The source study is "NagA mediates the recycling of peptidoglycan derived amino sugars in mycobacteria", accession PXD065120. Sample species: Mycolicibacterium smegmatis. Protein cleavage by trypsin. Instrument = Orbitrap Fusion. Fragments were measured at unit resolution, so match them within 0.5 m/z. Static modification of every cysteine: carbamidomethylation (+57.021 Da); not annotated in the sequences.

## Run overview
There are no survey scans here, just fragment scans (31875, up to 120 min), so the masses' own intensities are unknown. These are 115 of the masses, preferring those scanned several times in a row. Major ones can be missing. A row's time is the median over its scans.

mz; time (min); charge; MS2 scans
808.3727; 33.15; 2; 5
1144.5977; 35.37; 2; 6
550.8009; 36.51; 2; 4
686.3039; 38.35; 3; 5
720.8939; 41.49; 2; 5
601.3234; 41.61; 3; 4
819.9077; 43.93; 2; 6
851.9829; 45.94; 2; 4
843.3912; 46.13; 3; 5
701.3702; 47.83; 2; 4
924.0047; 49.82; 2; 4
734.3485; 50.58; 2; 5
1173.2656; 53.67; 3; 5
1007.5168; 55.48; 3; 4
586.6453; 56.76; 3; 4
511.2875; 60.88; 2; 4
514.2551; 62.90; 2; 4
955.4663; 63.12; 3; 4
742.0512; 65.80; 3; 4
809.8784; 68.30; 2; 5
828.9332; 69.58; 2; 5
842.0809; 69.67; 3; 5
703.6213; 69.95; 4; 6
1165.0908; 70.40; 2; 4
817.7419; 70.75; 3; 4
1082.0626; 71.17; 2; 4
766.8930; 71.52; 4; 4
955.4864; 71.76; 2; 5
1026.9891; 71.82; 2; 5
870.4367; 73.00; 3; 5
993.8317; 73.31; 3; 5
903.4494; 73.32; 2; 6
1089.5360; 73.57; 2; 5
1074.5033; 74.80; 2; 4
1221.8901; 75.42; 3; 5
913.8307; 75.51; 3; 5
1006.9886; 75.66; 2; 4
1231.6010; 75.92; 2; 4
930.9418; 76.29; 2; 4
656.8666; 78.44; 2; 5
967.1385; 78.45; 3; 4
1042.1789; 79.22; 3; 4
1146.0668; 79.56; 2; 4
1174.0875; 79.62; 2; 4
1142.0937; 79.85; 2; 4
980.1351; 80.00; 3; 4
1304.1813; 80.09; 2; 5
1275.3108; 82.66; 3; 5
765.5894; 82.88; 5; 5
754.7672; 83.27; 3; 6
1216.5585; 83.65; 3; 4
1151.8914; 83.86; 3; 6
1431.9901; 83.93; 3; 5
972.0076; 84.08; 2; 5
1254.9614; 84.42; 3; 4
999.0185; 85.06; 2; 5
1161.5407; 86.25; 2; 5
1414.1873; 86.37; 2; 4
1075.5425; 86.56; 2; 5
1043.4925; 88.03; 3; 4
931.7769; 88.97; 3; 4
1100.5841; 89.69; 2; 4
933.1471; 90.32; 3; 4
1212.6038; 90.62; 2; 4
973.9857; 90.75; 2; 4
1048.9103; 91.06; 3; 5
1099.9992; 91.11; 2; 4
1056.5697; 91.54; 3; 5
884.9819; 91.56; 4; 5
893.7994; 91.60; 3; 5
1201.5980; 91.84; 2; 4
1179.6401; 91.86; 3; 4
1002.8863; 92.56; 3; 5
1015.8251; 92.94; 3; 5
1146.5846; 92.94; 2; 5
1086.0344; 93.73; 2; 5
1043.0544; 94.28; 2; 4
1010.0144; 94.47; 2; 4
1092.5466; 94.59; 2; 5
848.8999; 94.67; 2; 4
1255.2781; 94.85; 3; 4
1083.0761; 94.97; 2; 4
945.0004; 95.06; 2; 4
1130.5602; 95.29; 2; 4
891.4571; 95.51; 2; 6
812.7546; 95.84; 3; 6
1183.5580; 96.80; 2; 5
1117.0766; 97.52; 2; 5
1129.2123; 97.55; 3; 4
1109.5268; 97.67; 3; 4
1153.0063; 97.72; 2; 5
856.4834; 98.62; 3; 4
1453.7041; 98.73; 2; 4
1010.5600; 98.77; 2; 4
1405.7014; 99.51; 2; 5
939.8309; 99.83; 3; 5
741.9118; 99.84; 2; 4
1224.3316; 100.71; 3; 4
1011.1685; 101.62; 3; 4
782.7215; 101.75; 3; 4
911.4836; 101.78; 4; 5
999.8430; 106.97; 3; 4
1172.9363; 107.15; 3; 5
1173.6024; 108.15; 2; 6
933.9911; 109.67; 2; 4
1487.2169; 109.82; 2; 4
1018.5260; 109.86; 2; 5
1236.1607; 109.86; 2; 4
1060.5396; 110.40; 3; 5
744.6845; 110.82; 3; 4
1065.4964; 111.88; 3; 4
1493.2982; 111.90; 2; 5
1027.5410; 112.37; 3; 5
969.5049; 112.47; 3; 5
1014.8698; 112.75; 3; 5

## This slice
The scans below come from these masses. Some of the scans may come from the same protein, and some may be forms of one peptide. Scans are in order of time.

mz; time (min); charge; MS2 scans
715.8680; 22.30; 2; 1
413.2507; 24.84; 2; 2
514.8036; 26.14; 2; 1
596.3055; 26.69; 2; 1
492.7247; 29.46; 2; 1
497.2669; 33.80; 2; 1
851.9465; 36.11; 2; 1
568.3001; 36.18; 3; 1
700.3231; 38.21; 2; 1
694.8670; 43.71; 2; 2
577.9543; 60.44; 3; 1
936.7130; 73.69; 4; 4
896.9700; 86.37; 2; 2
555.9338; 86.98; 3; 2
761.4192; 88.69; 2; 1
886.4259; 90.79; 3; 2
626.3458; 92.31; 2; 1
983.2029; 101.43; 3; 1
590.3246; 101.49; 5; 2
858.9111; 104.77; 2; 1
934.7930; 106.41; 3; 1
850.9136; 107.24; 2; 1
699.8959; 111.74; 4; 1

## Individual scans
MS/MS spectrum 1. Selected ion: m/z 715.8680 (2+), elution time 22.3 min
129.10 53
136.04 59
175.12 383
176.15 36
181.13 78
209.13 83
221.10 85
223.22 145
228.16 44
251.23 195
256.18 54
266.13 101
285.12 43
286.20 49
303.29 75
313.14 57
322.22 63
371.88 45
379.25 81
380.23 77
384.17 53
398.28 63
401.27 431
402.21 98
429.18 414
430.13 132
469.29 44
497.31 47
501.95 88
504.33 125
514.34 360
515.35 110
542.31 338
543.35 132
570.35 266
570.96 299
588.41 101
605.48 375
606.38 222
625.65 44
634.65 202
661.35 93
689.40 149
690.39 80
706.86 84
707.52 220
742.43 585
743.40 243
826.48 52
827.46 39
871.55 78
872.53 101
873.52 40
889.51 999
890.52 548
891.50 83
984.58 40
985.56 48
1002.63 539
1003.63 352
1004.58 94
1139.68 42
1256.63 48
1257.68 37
Peaks accounted for:
| m/z | ion |
|---|---|
| 175.12 | y1 |
| 303.29 | y2 |
| 504.33 | y4 |
| 605.48 | y5 |
| 742.43 | y6 |
| 371.88 | y6^2+ |
| 889.51 | y7 |
| 1002.63 | y8 |
| 501.95 | y8^2+ |
| 1139.68 | y9 |
| 570.35 | y9^2+ |
| 634.65 | y11^2+ |
| 221.10 | b2 |
| 429.18 | b4 |
| 542.31 | b5 |
| 689.40 | b6 |
| 826.48 | b7 |
| 1256.63 | b11 |
| 286.20 | y2-NH3 |
| 588.41 | y5-NH3 |
| 871.55 | y7-H2O |
| 872.53 | y7-NH3 |
| 984.58 | y8-H2O |
| 985.56 | y8-NH3 |
| 401.27 | a4 |
| 514.34 | a5 |
| 661.35 | a6 |
| 706.86 | prec-H2O^2+ |
| 430.13 | b4 M+1 |
| 543.35 | b5 M+1 |
| 690.39 | b6 M+1 |
| 743.40 | y6 M+1 |
| 873.52 | y7-NH3 M+1 |
| 890.52 | y7 M+1 |
| 1003.63 | y8 M+1 |
| 1257.68 | b11 M+1 |
Ranking:
#1 YGAHLFHTSNKR: almost certain

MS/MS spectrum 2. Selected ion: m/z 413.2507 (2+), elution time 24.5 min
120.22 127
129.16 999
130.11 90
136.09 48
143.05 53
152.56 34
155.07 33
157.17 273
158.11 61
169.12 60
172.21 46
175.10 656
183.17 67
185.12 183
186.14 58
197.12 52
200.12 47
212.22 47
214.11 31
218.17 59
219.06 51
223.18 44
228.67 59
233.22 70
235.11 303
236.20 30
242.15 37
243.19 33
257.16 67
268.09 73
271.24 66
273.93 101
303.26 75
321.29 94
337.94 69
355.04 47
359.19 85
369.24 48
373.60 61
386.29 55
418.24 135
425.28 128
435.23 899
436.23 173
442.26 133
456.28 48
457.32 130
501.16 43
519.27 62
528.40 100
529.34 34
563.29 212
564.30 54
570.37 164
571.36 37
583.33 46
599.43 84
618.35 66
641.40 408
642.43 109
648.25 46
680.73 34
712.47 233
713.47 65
Peaks accounted for:
| m/z | ion |
|---|---|
| 175.10 | y1 |
| 442.26 | y4 |
| 570.37 | y6 |
| 641.40 | y7 |
| 321.29 | y7^2+ |
| 712.47 | y8 |
| 185.12 | b2 |
| 425.28 | y4-NH3 |
| 157.17 | a2 |
| 571.36 | y6 M+1 |
| 642.43 | y7 M+1 |
| 713.47 | y8 M+1 |
Ranking:
#1 IAAGAPAVR: almost certain

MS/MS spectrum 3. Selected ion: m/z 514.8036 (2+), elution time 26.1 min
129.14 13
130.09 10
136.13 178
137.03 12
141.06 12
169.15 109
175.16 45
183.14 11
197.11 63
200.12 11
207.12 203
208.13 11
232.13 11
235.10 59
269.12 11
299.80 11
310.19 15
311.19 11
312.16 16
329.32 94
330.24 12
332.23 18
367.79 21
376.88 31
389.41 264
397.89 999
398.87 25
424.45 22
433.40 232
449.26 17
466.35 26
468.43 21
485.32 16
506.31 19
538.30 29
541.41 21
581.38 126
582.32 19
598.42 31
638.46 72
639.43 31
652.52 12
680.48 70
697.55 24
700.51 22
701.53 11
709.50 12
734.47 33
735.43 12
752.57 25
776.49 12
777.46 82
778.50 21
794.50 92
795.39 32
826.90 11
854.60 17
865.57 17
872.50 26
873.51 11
Peaks accounted for:
| m/z | ion |
|---|---|
| 175.16 | y1 |
| 329.32 | y3 |
| 598.42 | y5 |
| 697.55 | y6 |
| 794.50 | y7 |
| 397.89 | y7^2+ |
| 433.40 | y8^2+ |
| 235.10 | b2 |
| 700.51 | b6 |
| 581.38 | y5-NH3 |
| 680.48 | y6-NH3 |
| 777.46 | y7-NH3 |
| 207.12 | a2 |
| 582.32 | y5-NH3 M+1 |
| 701.53 | b6 M+1 |
| 778.50 | y7-NH3 M+1 |
| 795.39 | y7 M+1 |
Ranking:
#1 YAPVIRPGR: almost certain

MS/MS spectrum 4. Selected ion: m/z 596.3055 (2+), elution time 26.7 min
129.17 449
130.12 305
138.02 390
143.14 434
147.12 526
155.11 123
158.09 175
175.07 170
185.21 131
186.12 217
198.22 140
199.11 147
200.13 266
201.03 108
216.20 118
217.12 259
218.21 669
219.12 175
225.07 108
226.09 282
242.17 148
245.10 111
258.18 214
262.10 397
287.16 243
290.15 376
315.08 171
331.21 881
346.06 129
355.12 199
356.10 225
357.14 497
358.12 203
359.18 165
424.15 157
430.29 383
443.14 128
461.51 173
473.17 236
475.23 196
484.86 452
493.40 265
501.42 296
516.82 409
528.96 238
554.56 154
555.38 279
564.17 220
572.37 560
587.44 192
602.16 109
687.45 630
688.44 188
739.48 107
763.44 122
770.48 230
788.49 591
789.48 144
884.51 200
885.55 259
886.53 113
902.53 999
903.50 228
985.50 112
Peaks accounted for:
| m/z | ion |
|---|---|
| 147.12 | y1 |
| 218.21 | y2 |
| 331.21 | y3 |
| 430.29 | y4 |
| 501.42 | y5 |
| 572.37 | y6 |
| 687.45 | y7 |
| 788.49 | y8 |
| 902.53 | y9 |
| 143.14 | b2 |
| 290.15 | b3 |
| 129.17 | y1-H2O |
| 200.13 | y2-H2O |
| 555.38 | y6-NH3 |
| 770.48 | y8-H2O |
| 884.51 | y9-H2O |
| 602.16 | b6-H2O |
| 262.10 | a3 |
| 587.44 | prec-H2O^2+ |
| 688.44 | y7 M+1 |
| 789.48 | y8 M+1 |
| 903.50 | y9 M+1 |
Ranking:
#1 AAM(+15.99)NTDAAVLAK: almost certain

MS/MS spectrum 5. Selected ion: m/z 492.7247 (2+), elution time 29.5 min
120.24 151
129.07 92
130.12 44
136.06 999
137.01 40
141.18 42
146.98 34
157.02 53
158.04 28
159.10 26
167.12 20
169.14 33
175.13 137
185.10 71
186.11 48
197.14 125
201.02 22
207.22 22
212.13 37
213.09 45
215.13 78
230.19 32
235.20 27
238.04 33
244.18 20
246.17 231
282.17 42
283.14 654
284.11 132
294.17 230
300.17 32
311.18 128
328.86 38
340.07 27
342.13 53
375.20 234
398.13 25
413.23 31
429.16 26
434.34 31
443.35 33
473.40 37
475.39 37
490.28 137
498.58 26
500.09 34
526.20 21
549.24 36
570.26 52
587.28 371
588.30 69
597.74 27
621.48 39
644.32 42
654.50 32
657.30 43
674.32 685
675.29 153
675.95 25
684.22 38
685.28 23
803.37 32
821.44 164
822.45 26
Peaks accounted for:
| m/z | ion |
|---|---|
| 175.13 | y1 |
| 246.17 | y2 |
| 375.20 | y3 |
| 490.28 | y4 |
| 587.28 | y5 |
| 674.32 | y6 |
| 821.44 | y7 |
| 311.18 | b2 |
| 398.13 | b3 |
| 570.26 | y5-NH3 |
| 657.30 | y6-NH3 |
| 803.37 | y7-H2O |
| 283.14 | a2 |
| 294.17 | y5^2+ or b2-NH3 |
| 120.24 | imm. F |
| 588.30 | y5 M+1 |
| 675.29 | y6 M+1 |
| 822.45 | y7 M+1 |
Ranking:
#1 YFSPDEAR: almost certain

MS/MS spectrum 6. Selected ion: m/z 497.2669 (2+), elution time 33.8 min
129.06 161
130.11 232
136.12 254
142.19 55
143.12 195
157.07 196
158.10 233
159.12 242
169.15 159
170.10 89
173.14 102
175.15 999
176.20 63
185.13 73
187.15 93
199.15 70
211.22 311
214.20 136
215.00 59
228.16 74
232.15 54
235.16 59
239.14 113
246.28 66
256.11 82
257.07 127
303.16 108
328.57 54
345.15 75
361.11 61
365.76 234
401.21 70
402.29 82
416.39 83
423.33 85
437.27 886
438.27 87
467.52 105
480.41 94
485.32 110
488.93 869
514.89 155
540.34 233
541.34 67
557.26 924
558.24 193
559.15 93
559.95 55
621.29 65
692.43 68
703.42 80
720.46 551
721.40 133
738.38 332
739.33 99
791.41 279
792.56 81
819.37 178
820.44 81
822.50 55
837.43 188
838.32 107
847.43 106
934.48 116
Peaks accounted for:
| m/z | ion |
|---|---|
| 175.15 | y1 |
| 437.27 | y3 |
| 738.38 | y5 |
| 837.43 | y6 |
| 256.11 | b2 |
| 557.26 | b4 |
| 720.46 | b5 |
| 819.37 | b6 |
| 157.07 | y1-H2O |
| 158.10 | y1-NH3 |
| 239.14 | b2-NH3 |
| 540.34 | b4-NH3 |
| 703.42 | b5-NH3 |
| 129.06 | a1 |
| 228.16 | a2 |
| 692.43 | a5 |
| 791.41 | a6 |
| 136.12 | imm. Y |
| 159.12 | imm. W |
| 438.27 | y3 M+1 |
| 541.34 | b4-NH3 M+1 |
| 558.24 | b4 M+1 |
| 721.40 | b5 M+1 |
| 739.33 | y5 M+1 |
| 838.32 | y6 M+1 |
Ranking:
#1 RVWDYVR: almost certain

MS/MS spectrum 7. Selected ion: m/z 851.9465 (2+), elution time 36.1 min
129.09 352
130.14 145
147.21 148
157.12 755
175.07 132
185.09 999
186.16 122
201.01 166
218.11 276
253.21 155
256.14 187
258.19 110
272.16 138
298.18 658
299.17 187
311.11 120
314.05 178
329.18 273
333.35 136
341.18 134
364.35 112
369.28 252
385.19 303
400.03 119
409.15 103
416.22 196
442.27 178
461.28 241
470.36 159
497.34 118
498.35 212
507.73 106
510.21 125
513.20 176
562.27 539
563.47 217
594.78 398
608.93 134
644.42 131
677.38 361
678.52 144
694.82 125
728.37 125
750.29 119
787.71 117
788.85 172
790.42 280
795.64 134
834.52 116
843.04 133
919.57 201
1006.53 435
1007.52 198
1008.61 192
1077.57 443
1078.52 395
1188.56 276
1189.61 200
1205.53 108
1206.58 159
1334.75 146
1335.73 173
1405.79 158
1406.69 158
Peaks accounted for:
| m/z | ion |
|---|---|
| 147.21 | y1 |
| 218.11 | y2 |
| 461.28 | y4 |
| 562.27 | y5 |
| 677.38 | y6 |
| 790.42 | y7 |
| 919.57 | y8 |
| 1006.53 | y9 |
| 1077.57 | y10 |
| 1205.53 | y11 |
| 1334.75 | y12 |
| 1405.79 | y13 |
| 185.09 | b2 |
| 298.18 | b3 |
| 369.28 | b4 |
| 498.35 | b5 |
| 129.09 | y1-H2O |
| 1188.56 | y11-NH3 |
| 157.12 | a2 |
| 341.18 | a4 |
| 470.36 | a5 |
| 843.04 | prec-H2O^2+ |
| 678.52 | y6 M+1 |
| 1007.52 | y9 M+1 |
| 1189.61 | y11-NH3 M+1 |
| 1406.69 | y13 M+1 |
Ranking:
#1 ALIAEQASEIDTKDAK: almost certain

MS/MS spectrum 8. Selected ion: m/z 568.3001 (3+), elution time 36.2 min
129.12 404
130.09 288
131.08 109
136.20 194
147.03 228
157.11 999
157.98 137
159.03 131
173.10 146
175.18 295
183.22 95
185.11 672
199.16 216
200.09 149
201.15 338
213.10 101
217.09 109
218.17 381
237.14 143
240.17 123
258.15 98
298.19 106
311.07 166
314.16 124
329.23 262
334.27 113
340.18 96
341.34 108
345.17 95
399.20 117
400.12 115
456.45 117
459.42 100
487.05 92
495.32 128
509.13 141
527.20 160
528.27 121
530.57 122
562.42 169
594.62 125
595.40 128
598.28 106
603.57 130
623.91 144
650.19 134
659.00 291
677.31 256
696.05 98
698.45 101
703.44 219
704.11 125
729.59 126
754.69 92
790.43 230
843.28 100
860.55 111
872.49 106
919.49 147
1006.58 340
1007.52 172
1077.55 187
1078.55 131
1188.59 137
Same neutral mass as scan 7, in a different charge state and at about the same time. Recurring here: scan 7's b3, y1, y2, y6, y7, y8, y9 and y10.
Peaks accounted for:
| m/z | ion |
|---|---|
| 147.03 | y1 |
| 218.17 | y2 |
| 677.31 | y6 |
| 790.43 | y7 |
| 919.49 | y8 |
| 1006.58 | y9 |
| 1077.55 | y10 |
| 603.57 | y11^2+ |
| 703.44 | y13^2+ |
| 185.11 | b2 |
| 298.19 | b3 |
| 129.12 | y1-H2O |
| 201.15 | y2-NH3 |
| 1188.59 | y11-NH3 |
| 157.11 | a2 |
| 1007.52 | y9 M+1 |
| 1078.55 | y10 M+1 |
Ranking:
#1 ALIAEQASEIDTKDAK: almost certain

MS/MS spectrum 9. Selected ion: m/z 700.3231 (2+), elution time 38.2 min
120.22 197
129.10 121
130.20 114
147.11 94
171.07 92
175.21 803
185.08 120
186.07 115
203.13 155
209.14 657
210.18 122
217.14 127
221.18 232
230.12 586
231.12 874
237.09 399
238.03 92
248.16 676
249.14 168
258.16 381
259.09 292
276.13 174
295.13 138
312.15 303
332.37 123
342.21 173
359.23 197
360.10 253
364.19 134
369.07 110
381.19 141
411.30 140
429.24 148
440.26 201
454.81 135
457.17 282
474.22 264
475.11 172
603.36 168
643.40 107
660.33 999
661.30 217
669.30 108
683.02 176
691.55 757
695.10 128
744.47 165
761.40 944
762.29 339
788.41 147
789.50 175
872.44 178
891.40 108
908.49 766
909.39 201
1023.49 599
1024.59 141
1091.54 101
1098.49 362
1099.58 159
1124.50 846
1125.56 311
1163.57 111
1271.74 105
Peaks accounted for:
| m/z | ion |
|---|---|
| 175.21 | y1 |
| 312.15 | y2 |
| 440.26 | y3 |
| 603.36 | y4 |
| 660.33 | y5 |
| 761.40 | y6 |
| 381.19 | y6^2+ |
| 908.49 | y7 |
| 454.81 | y7^2+ |
| 1023.49 | y8 |
| 1124.50 | y9 |
| 1271.74 | y10 |
| 276.13 | b2 |
| 295.13 | y2-NH3 |
| 891.40 | y7-NH3 |
| 258.16 | b2-H2O |
| 359.23 | b3-H2O |
| 360.10 | b3-NH3 |
| 474.22 | b4-H2O |
| 248.16 | a2 |
| 691.55 | prec-H2O^2+ |
| 120.22 | imm. F |
| 661.30 | y5 M+1 |
| 762.29 | y6 M+1 |
| 909.39 | y7 M+1 |
| 1024.59 | y8 M+1 |
| 1125.56 | y9 M+1 |
Ranking:
#1 QFTDFTGYQHR: almost certain

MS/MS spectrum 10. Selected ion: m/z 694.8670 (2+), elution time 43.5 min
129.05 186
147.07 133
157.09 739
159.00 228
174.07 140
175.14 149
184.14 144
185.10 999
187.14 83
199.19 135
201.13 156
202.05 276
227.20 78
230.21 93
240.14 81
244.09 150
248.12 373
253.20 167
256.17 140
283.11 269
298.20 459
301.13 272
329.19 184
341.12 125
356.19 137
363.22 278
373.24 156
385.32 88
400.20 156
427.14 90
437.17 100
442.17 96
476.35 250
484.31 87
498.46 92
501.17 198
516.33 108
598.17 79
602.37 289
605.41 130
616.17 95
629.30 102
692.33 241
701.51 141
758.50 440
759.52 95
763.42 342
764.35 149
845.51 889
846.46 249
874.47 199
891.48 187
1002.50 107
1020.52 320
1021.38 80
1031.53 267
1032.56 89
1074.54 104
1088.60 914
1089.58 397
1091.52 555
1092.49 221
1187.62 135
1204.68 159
Relative to scan 7, this peptide measures about 314.16 Da lighter. Shared peaks include scan 7's b2, b3 and y1. Shifted by that mass: that scan's y5 to 248.12 (y2 here), y6 to 363.22 (y3 here), y7 to 476.35 (y4 here), y8 to 605.41 (y5 here), y9 to 692.33 (y6 here).
Peaks accounted for:
| m/z | ion |
|---|---|
| 147.07 | y1 |
| 248.12 | y2 |
| 363.22 | y3 |
| 476.35 | y4 |
| 605.41 | y5 |
| 692.33 | y6 |
| 763.42 | y7 |
| 891.48 | y8 |
| 1020.52 | y9 |
| 1091.52 | y10 |
| 1204.68 | y11 |
| 185.10 | b2 |
| 298.20 | b3 |
| 129.05 | y1-H2O |
| 230.21 | y2-H2O |
| 874.47 | y8-NH3 |
| 1002.50 | y9-H2O |
| 1074.54 | y10-NH3 |
| 1187.62 | y11-NH3 |
| 157.09 | a2 |
| 764.35 | y7 M+1 |
| 1021.38 | y9 M+1 |
| 1092.49 | y10 M+1 |
Ranking:
#1 ALIAEQASEIDTK: almost certain

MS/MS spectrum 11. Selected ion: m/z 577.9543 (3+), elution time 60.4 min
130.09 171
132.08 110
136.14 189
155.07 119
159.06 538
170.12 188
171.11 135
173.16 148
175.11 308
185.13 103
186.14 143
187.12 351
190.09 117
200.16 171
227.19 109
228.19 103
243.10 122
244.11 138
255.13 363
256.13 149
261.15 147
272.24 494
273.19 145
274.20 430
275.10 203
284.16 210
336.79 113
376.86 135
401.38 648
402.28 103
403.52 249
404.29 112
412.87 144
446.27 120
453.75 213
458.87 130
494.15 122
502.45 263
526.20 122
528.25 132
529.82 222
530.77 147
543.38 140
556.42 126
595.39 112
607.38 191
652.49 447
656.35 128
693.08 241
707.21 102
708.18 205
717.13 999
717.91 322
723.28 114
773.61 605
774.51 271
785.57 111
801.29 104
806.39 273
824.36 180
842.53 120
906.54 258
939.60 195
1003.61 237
Peaks accounted for:
| m/z | ion |
|---|---|
| 175.11 | y1 |
| 274.20 | y2 |
| 336.79 | y5^2+ |
| 801.29 | y6 |
| 458.87 | y7^2+ |
| 494.15 | y8^2+ |
| 529.82 | y9^2+ |
| 595.39 | y10^2+ |
| 652.49 | y11^2+ |
| 717.13 | y12^2+ |
| 773.61 | y13^2+ |
| 543.38 | b4 |
| 526.20 | b4-NH3 |
| 272.24 | a2 |
| 401.38 | y6^2+ or a3 |
| 656.35 | b5-H2O or b11-H2O^2+ |
| 159.06 | imm. W |
Ranking:
#1 WLENMAADERIEVR: almost certain

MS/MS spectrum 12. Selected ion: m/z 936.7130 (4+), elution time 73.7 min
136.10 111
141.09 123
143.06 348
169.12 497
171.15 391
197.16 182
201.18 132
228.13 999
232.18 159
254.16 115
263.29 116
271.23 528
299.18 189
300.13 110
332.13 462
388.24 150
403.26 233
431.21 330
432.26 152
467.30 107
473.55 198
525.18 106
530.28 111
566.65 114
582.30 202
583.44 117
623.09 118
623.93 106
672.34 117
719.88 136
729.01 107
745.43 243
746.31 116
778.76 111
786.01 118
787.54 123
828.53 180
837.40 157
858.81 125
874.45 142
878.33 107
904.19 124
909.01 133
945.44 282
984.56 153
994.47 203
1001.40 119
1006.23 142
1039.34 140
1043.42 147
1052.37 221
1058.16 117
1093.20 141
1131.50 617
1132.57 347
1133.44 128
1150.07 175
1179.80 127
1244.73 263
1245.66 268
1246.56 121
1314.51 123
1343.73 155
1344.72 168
Peaks accounted for:
| m/z | ion |
|---|---|
| 232.18 | y2 |
| 388.24 | y4 |
| 525.18 | y5 |
| 263.29 | y5^2+ |
| 582.30 | y6 |
| 745.43 | y7 |
| 874.45 | y8 |
| 945.44 | y9 |
| 1131.50 | y11 |
| 1244.73 | y12 |
| 1343.73 | y13 |
| 672.34 | y13^2+ |
| 1179.80 | y22^2+ |
| 171.15 | b2 |
| 228.13 | b3 |
| 299.18 | b4 |
| 467.30 | b6 |
| 828.53 | b9 |
| 143.06 | a2 |
| 271.23 | a4 |
| 136.10 | imm. Y |
| 746.31 | y7 M+1 |
| 1132.57 | y11 M+1 |
Ranking:
#1 GLGAPAYVVTSTGPDHDKEFSATVVIGEAEYGHGVGR: almost certain

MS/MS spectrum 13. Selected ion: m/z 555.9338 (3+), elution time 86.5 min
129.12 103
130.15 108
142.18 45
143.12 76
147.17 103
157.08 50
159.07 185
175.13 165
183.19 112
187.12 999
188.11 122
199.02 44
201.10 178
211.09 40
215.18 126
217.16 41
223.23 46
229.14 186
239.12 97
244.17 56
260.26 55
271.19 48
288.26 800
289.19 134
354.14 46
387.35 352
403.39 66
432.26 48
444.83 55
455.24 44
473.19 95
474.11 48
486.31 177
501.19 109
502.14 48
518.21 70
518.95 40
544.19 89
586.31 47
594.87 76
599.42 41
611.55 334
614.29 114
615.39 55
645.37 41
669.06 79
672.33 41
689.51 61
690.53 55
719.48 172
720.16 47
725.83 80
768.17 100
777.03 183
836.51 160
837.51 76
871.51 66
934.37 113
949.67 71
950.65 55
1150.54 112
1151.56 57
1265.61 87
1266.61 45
Peaks accounted for:
| m/z | ion |
|---|---|
| 175.13 | y1 |
| 288.26 | y2 |
| 403.39 | y3 |
| 387.35 | y6^2+ |
| 444.83 | y7^2+ |
| 611.55 | y9^2+ |
| 669.06 | y10^2+ |
| 719.48 | y11^2+ |
| 777.03 | y12^2+ |
| 229.14 | b2 |
| 157.08 | y1-H2O |
| 271.19 | y2-NH3 |
| 501.19 | y4-NH3 |
| 211.09 | b2-H2O |
| 201.10 | a2 |
| 159.07 | imm. W |
| 502.14 | y4-NH3 M+1 |
Ranking:
#1 LDTDWFDVRDDLR: almost certain

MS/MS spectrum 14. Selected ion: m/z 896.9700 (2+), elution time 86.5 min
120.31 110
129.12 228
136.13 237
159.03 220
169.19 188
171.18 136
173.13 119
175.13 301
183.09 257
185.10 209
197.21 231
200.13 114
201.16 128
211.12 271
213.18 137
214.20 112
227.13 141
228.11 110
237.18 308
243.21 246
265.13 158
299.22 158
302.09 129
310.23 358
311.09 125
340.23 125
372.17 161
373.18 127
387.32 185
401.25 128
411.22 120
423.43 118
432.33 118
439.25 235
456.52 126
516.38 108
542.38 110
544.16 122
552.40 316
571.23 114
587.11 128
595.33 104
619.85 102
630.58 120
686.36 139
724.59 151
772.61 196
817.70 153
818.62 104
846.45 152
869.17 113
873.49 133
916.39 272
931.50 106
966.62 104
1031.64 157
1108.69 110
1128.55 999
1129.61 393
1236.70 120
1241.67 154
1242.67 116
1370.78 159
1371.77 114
Peaks accounted for:
| m/z | ion |
|---|---|
| 175.13 | y1 |
| 387.32 | y3 |
| 587.11 | y5 |
| 686.36 | y6 |
| 916.39 | y8 |
| 1031.64 | y9 |
| 1128.55 | y10 |
| 1241.67 | y11 |
| 1370.78 | y12 |
| 211.12 | b2 |
| 310.23 | b3 |
| 423.43 | b4 |
| 552.40 | b5 |
| 183.09 | a2 |
| 516.38 | y4 or y9^2+ |
| 1129.61 | y10 M+1 |
| 1242.67 | y11 M+1 |
| 1371.77 | y12 M+1 |
Ranking:
#1 LPVIELPDTEVAEPDR: almost certain

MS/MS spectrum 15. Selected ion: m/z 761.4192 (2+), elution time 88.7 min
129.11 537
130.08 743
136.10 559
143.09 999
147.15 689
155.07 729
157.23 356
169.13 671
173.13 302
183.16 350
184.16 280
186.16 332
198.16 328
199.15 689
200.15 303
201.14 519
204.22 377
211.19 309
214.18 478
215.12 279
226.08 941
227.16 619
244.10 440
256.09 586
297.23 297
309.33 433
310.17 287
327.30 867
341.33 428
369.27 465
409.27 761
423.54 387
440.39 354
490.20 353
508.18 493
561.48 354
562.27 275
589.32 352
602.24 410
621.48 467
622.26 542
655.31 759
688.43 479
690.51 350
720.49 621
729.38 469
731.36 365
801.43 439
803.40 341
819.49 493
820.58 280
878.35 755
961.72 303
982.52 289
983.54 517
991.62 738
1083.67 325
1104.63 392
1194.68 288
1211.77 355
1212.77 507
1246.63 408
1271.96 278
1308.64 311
Peaks accounted for:
| m/z | ion |
|---|---|
| 147.15 | y1 |
| 409.27 | y3 |
| 508.18 | y4 |
| 621.48 | y5 |
| 720.49 | y6 |
| 819.49 | y7 |
| 982.52 | y8 |
| 1083.67 | y9 |
| 1211.77 | y11 |
| 1308.64 | y12 |
| 690.51 | y13^2+ |
| 143.09 | b2 |
| 214.18 | b3 |
| 129.11 | y1-H2O |
| 1194.68 | y11-NH3 |
| 186.16 | a3 |
| 136.10 | imm. Y |
| 820.58 | y7 M+1 |
Ranking:
#1 AAAPGATYVVLVFDK: almost certain

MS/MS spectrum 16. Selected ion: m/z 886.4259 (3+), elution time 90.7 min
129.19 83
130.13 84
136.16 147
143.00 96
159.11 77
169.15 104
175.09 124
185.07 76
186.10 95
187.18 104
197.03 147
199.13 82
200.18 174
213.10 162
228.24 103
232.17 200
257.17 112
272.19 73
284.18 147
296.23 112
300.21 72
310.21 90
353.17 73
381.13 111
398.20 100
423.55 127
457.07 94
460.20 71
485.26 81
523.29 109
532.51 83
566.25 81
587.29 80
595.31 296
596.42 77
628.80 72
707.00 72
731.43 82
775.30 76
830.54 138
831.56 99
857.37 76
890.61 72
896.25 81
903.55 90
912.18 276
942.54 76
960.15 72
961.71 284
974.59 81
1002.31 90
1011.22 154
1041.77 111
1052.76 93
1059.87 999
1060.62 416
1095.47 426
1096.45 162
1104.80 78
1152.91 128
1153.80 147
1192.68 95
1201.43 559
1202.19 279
Peaks accounted for:
| m/z | ion |
|---|---|
| 175.09 | y1 |
| 232.17 | y2 |
| 595.31 | y5 |
| 857.37 | y7 |
| 830.54 | y14^2+ |
| 912.18 | y15^2+ |
| 961.71 | y16^2+ |
| 1011.22 | y17^2+ |
| 1059.87 | y18^2+ |
| 707.00 | y18^3+ |
| 1095.47 | y19^2+ |
| 1152.91 | y20^2+ |
| 1201.43 | y21^2+ |
| 143.00 | b2 |
| 257.17 | b3 |
| 974.59 | b18^2+ |
| 523.29 | b6-NH3 |
| 1104.80 | b20-H2O^2+ |
| 136.16 | imm. Y |
| 596.42 | y5 M+1 |
Ranking:
#1 AANPDAPVVYTGPLDRYFDYAEGR: almost certain

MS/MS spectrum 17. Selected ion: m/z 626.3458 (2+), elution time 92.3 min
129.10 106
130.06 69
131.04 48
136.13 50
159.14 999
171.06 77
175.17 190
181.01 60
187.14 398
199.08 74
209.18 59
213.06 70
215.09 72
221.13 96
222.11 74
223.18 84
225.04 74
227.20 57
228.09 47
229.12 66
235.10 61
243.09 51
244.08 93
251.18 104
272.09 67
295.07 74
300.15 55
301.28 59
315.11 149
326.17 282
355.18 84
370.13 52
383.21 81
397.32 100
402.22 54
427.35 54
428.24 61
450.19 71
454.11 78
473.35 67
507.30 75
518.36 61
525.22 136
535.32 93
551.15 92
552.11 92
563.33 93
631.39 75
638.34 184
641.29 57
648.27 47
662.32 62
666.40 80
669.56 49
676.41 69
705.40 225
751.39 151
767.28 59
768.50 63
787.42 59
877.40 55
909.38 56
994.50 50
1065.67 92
Peaks accounted for:
| m/z | ion |
|---|---|
| 326.17 | y3 |
| 397.32 | y4 |
| 525.22 | y5 |
| 638.34 | y6 |
| 751.39 | y7 |
| 994.50 | y9 |
| 1065.67 | y10 |
| 187.14 | b2 |
| 315.11 | b4 |
| 171.06 | y2-H2O |
| 507.30 | y5-H2O |
| 909.38 | b9-NH3 |
Ranking:
#1 SVAGWLLQAHLG: almost certain

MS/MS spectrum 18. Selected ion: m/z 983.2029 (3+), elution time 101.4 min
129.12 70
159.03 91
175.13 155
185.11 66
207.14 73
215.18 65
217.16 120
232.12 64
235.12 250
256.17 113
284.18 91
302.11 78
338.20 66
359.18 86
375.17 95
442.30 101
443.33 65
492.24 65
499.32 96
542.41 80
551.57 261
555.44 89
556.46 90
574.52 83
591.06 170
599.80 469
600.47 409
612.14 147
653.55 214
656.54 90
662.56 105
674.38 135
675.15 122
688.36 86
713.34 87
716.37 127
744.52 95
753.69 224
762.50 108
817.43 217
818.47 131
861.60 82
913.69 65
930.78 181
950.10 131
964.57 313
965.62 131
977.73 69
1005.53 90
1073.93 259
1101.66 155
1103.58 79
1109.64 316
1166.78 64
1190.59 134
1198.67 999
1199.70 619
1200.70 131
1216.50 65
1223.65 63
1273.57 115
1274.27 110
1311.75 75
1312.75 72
Peaks accounted for:
| m/z | ion |
|---|---|
| 175.13 | y1 |
| 338.20 | y2 |
| 716.37 | y5 |
| 817.43 | y6 |
| 964.57 | y7 |
| 1101.66 | y8 |
| 551.57 | y8^2+ |
| 1198.67 | y9 |
| 599.80 | y9^2+ |
| 1311.75 | y10 |
| 656.54 | y10^2+ |
| 1005.53 | y17^2+ |
| 1073.93 | y18^2+ |
| 1216.50 | y21^2+ |
| 1273.57 | y23^2+ |
| 930.78 | y25^3+ |
| 159.03 | b2 |
| 256.17 | b3 |
| 1109.64 | b12 |
| 555.44 | b12^2+ |
| 612.14 | b13^2+ |
| 662.56 | b14^2+ |
| 762.50 | b16^2+ |
| 442.30 | b5-H2O |
| 653.55 | b14-H2O^2+ |
| 753.69 | b16-H2O^2+ |
| 713.34 | b8-H2O or y11^2+ |
| 818.47 | y6 M+1 |
| 965.62 | y7 M+1 |
| 1199.70 | y9 M+1 |
| 1312.75 | y10 M+1 |
Ranking:
#1 TGPFGGTIAHGLLTLSLLPHFTHQLYR: almost certain

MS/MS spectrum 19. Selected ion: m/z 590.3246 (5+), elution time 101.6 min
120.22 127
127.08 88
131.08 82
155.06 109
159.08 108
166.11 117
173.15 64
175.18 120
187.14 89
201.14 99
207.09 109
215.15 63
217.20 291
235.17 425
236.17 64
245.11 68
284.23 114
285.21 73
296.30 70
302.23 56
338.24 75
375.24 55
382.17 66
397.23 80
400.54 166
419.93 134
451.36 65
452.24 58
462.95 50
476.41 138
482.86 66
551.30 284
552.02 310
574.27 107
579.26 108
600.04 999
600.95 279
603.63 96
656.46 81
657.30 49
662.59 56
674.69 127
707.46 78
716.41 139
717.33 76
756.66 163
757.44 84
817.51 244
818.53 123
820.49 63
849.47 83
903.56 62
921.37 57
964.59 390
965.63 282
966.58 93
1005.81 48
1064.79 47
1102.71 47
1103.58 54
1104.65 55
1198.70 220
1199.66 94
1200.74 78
The same neutral mass as scan 18, in a different charge state and at about the same time. Shared peaks include that scan's y1, y2, y5, y6, y7, y8^2+, y9 and y9^2+.
Peaks accounted for:
| m/z | ion |
|---|---|
| 175.18 | y1 |
| 338.24 | y2 |
| 451.36 | y3 |
| 579.26 | y4 |
| 716.41 | y5 |
| 817.51 | y6 |
| 964.59 | y7 |
| 482.86 | y7^2+ |
| 551.30 | y8^2+ |
| 1198.70 | y9 |
| 600.04 | y9^2+ |
| 756.66 | y12^2+ |
| 849.47 | y23^3+ |
| 159.08 | b2 |
| 662.59 | b14^2+ |
| 1064.79 | y18-H2O^2+ |
| 131.08 | a2 |
| 375.24 | a4 |
| 120.22 | imm. F |
| 717.33 | y5 M+1 |
| 818.53 | y6 M+1 |
| 965.63 | y7 M+1 |
| 1199.66 | y9 M+1 |
Ranking:
#1 TGPFGGTIAHGLLTLSLLPHFTHQLYR: almost certain

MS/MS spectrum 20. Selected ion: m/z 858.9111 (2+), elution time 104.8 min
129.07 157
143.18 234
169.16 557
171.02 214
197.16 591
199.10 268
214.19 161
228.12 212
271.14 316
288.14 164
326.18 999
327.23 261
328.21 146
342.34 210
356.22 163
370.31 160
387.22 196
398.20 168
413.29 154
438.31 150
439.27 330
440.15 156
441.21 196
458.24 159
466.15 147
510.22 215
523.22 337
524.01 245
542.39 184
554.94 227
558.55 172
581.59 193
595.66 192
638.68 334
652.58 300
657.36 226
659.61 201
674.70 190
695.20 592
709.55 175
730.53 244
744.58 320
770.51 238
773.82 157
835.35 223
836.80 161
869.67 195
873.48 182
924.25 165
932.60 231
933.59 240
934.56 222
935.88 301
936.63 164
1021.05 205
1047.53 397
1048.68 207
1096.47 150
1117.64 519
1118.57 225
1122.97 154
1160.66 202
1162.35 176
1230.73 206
Peaks accounted for:
| m/z | ion |
|---|---|
| 542.39 | y4 |
| 657.36 | y5 |
| 770.51 | y6 |
| 523.22 | y8^2+ |
| 1160.66 | y9 |
| 730.53 | y12^2+ |
| 773.82 | y13^2+ |
| 171.02 | b2 |
| 387.22 | b4 |
| 458.24 | b5 |
| 129.07 | y1-H2O |
| 143.18 | a2 |
Ranking:
#1 AVSEAVDQFIDM(+15.99)FTK: highly likely

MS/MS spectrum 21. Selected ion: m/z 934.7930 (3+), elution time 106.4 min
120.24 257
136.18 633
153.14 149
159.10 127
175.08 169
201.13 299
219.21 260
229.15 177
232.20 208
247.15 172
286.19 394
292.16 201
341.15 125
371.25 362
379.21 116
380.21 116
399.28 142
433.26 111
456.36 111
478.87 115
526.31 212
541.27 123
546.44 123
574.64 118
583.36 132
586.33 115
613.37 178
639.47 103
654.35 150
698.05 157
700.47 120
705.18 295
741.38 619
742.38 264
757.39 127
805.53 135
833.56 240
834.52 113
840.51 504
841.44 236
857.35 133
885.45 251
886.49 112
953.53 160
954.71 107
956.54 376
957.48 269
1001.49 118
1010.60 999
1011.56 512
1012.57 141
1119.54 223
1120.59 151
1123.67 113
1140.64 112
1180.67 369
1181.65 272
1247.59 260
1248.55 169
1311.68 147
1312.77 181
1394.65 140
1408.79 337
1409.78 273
Peaks accounted for:
| m/z | ion |
|---|---|
| 175.08 | y1 |
| 232.20 | y2 |
| 379.21 | y3 |
| 526.31 | y4 |
| 654.35 | y5 |
| 741.38 | y6 |
| 371.25 | y6^2+ |
| 840.51 | y7 |
| 953.53 | y8 |
| 1010.60 | y9 |
| 1123.67 | y10 |
| 1180.67 | y11 |
| 1311.68 | y12 |
| 1408.79 | y13 |
| 705.18 | y13^2+ |
| 247.15 | b2 |
| 586.33 | b5 |
| 700.47 | b6 |
| 757.39 | b7 |
| 885.45 | b8 |
| 956.54 | b9 |
| 478.87 | b9^2+ |
| 1119.54 | b10 |
| 1247.59 | b11 |
| 1394.65 | b12 |
| 698.05 | b12^2+ |
| 833.56 | y15-H2O^2+ |
| 229.15 | b2-H2O |
| 219.21 | a2 |
| 120.24 | imm. F |
| 136.18 | imm. Y |
| 742.38 | y6 M+1 |
| 841.44 | y7 M+1 |
| 886.49 | b8 M+1 |
| 954.71 | y8 M+1 |
| 957.48 | b9 M+1 |
| 1011.56 | y9 M+1 |
| 1120.59 | b10 M+1 |
| 1181.65 | y11 M+1 |
| 1248.55 | b11 M+1 |
| 1409.78 | y13 M+1 |
Ranking:
#1 VFAMHNGQAYQFPMGLGLVSQFFGR: almost certain

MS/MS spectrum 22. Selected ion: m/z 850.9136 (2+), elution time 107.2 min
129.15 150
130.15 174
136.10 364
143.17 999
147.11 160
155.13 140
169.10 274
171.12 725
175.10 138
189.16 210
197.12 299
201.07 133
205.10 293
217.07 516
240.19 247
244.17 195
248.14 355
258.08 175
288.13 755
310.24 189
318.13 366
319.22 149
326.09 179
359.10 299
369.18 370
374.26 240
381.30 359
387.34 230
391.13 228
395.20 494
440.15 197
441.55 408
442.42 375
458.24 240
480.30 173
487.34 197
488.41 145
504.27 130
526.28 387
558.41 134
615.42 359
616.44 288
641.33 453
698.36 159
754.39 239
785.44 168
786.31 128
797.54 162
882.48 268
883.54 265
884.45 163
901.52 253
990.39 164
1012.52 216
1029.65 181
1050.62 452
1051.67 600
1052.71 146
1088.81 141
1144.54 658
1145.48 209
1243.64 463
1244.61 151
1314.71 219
Against scan 20, this peptide measures about 16.00 Da lighter. Shared peaks include that scan's b2, b4 and b5. Shifted by that mass: scan 20's y4 to 526.28, y5 to 641.33, y6 to 754.39, y9 to 1144.54.
Peaks accounted for:
| m/z | ion |
|---|---|
| 147.11 | y1 |
| 248.14 | y2 |
| 395.20 | y3 |
| 526.28 | y4 |
| 641.33 | y5 |
| 754.39 | y6 |
| 901.52 | y7 |
| 1029.65 | y8 |
| 1144.54 | y9 |
| 1243.64 | y10 |
| 1314.71 | y11 |
| 171.12 | b2 |
| 258.08 | b3 |
| 387.34 | b4 |
| 458.24 | b5 |
| 129.15 | y1-H2O |
| 130.15 | y1-NH3 |
| 1012.52 | y8-NH3 |
| 240.19 | b3-H2O |
| 369.18 | b4-H2O |
| 440.15 | b5-H2O |
| 143.17 | a2 |
| 1145.48 | y9 M+1 |
| 1244.61 | y10 M+1 |
Ranking:
#1 AVSEAVDQFIDMFTK: almost certain

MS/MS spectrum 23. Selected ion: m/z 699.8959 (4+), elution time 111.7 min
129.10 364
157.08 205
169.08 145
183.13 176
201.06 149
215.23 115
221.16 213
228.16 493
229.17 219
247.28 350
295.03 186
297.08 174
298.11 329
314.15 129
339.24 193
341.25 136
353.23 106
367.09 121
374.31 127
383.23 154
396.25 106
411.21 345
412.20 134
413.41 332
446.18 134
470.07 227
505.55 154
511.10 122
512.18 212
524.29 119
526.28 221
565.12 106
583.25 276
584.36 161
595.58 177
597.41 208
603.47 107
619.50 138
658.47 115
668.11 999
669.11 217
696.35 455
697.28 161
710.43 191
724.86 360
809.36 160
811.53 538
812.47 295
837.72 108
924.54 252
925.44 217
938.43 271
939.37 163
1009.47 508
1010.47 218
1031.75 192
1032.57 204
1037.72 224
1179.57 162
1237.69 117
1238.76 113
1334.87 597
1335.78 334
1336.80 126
Peaks accounted for:
| m/z | ion |
|---|---|
| 413.41 | y3 |
| 526.28 | y4 |
| 597.41 | y5 |
| 710.43 | y6 |
| 811.53 | y7 |
| 924.54 | y8 |
| 1037.72 | y9 |
| 1237.69 | y11 |
| 619.50 | y11^2+ |
| 1334.87 | y12 |
| 668.11 | y12^2+ |
| 724.86 | y13^2+ |
| 221.16 | b4^2+ |
| 512.18 | b5 |
| 583.25 | b6 |
| 696.35 | b7 |
| 938.43 | b9 |
| 1009.47 | b10 |
| 505.55 | b10^2+ |
| 1179.57 | b12 |
| 396.25 | y3-NH3 |
| 157.08 | y1-H2O or y2^2+ |
| 809.36 | b8 or y15^2+ |
| 697.28 | b7 M+1 |
| 812.47 | y7 M+1 |
| 939.37 | b9 M+1 |
| 1010.47 | b10 M+1 |
| 1238.76 | y11 M+1 |
| 1335.78 | y12 M+1 |
Ranking:
#1 TDSHAALLEALGVALPAELLTIALTHR: almost certain

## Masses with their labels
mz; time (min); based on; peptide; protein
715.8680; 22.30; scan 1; YGAHLFHTSNKR; glf
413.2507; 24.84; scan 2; IAAGAPAVR; Phosphoenolpyruvate-protein phosphotransferase (I7FCF3)
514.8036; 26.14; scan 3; YAPVIRPGR; Phosphoenolpyruvate-protein phosphotransferase (I7FCF3)
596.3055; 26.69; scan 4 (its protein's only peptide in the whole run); AAM(+15.99)NTDAAVLAK; esxB (rests on one peptide)
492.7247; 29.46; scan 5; YFSPDEAR; glf
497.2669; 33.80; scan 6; RVWDYVR; glf
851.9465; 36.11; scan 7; ALIAEQASEIDTKDAK; glf
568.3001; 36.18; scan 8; ALIAEQASEIDTKDAK; glf
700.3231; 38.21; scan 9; QFTDFTGYQHR; glf
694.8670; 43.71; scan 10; ALIAEQASEIDTK; glf
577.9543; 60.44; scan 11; WLENMAADERIEVR; glf
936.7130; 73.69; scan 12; GLGAPAYVVTSTGPDHDKEFSATVVIGEAEYGHGVGR; rnc
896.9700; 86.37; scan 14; LPVIELPDTEVAEPDR; Phosphoenolpyruvate-protein phosphotransferase (I7FCF3)
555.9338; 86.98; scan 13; LDTDWFDVRDDLR; glf
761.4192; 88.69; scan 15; AAAPGATYVVLVFDK; Thiopurine S-methyltransferase (Tpmt) superfamily protein (A0QVD8)
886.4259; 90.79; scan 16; AANPDAPVVYTGPLDRYFDYAEGR; glf
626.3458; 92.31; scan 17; SVAGWLLQAHLG; Thiopurine S-methyltransferase (Tpmt) superfamily protein (A0QVD8)
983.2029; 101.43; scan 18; TGPFGGTIAHGLLTLSLLPHFTHQLYR; MaoC-like dehydratase (I7G7I0)
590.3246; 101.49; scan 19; TGPFGGTIAHGLLTLSLLPHFTHQLYR; MaoC-like dehydratase (I7G7I0)
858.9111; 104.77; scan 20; AVSEAVDQFIDM(+15.99)FTK; Phosphoenolpyruvate-protein phosphotransferase (I7FCF3)
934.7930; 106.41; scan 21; VFAMHNGQAYQFPMGLGLVSQFFGR; glf
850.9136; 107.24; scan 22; AVSEAVDQFIDMFTK; Phosphoenolpyruvate-protein phosphotransferase (I7FCF3)
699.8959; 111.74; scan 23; TDSHAALLEALGVALPAELLTIALTHR; rnc

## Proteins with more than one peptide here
- Scans 1, 5, 6, 7, 8, 9, 10, 11, 13, 16 and 21: 10 peptides of UDP-galactopyranose mutase (glf, I7GAR6). These scans cover residues 71-148 and 216-266 of its 412 residues.
- Scans 2, 3, 14, 20 and 22: 4 peptides of Phosphoenolpyruvate-protein phosphotransferase (MSMEI_0086, I7FCF3). These scans cover residues 61-85 and 138-161 of its 598 residues.
- Scans 12 and 23: 2 peptides of Ribonuclease 3 (rnc, A0QV20). These scans cover residues 2-28 and 174-210 of its 230 residues.
- Scans 15 and 17: 2 peptides of Thiopurine S-methyltransferase (Tpmt) superfamily protein (MSMEG_2539, A0QVD8). These scans cover residues 138-152 and 215-226 of its 226 residues.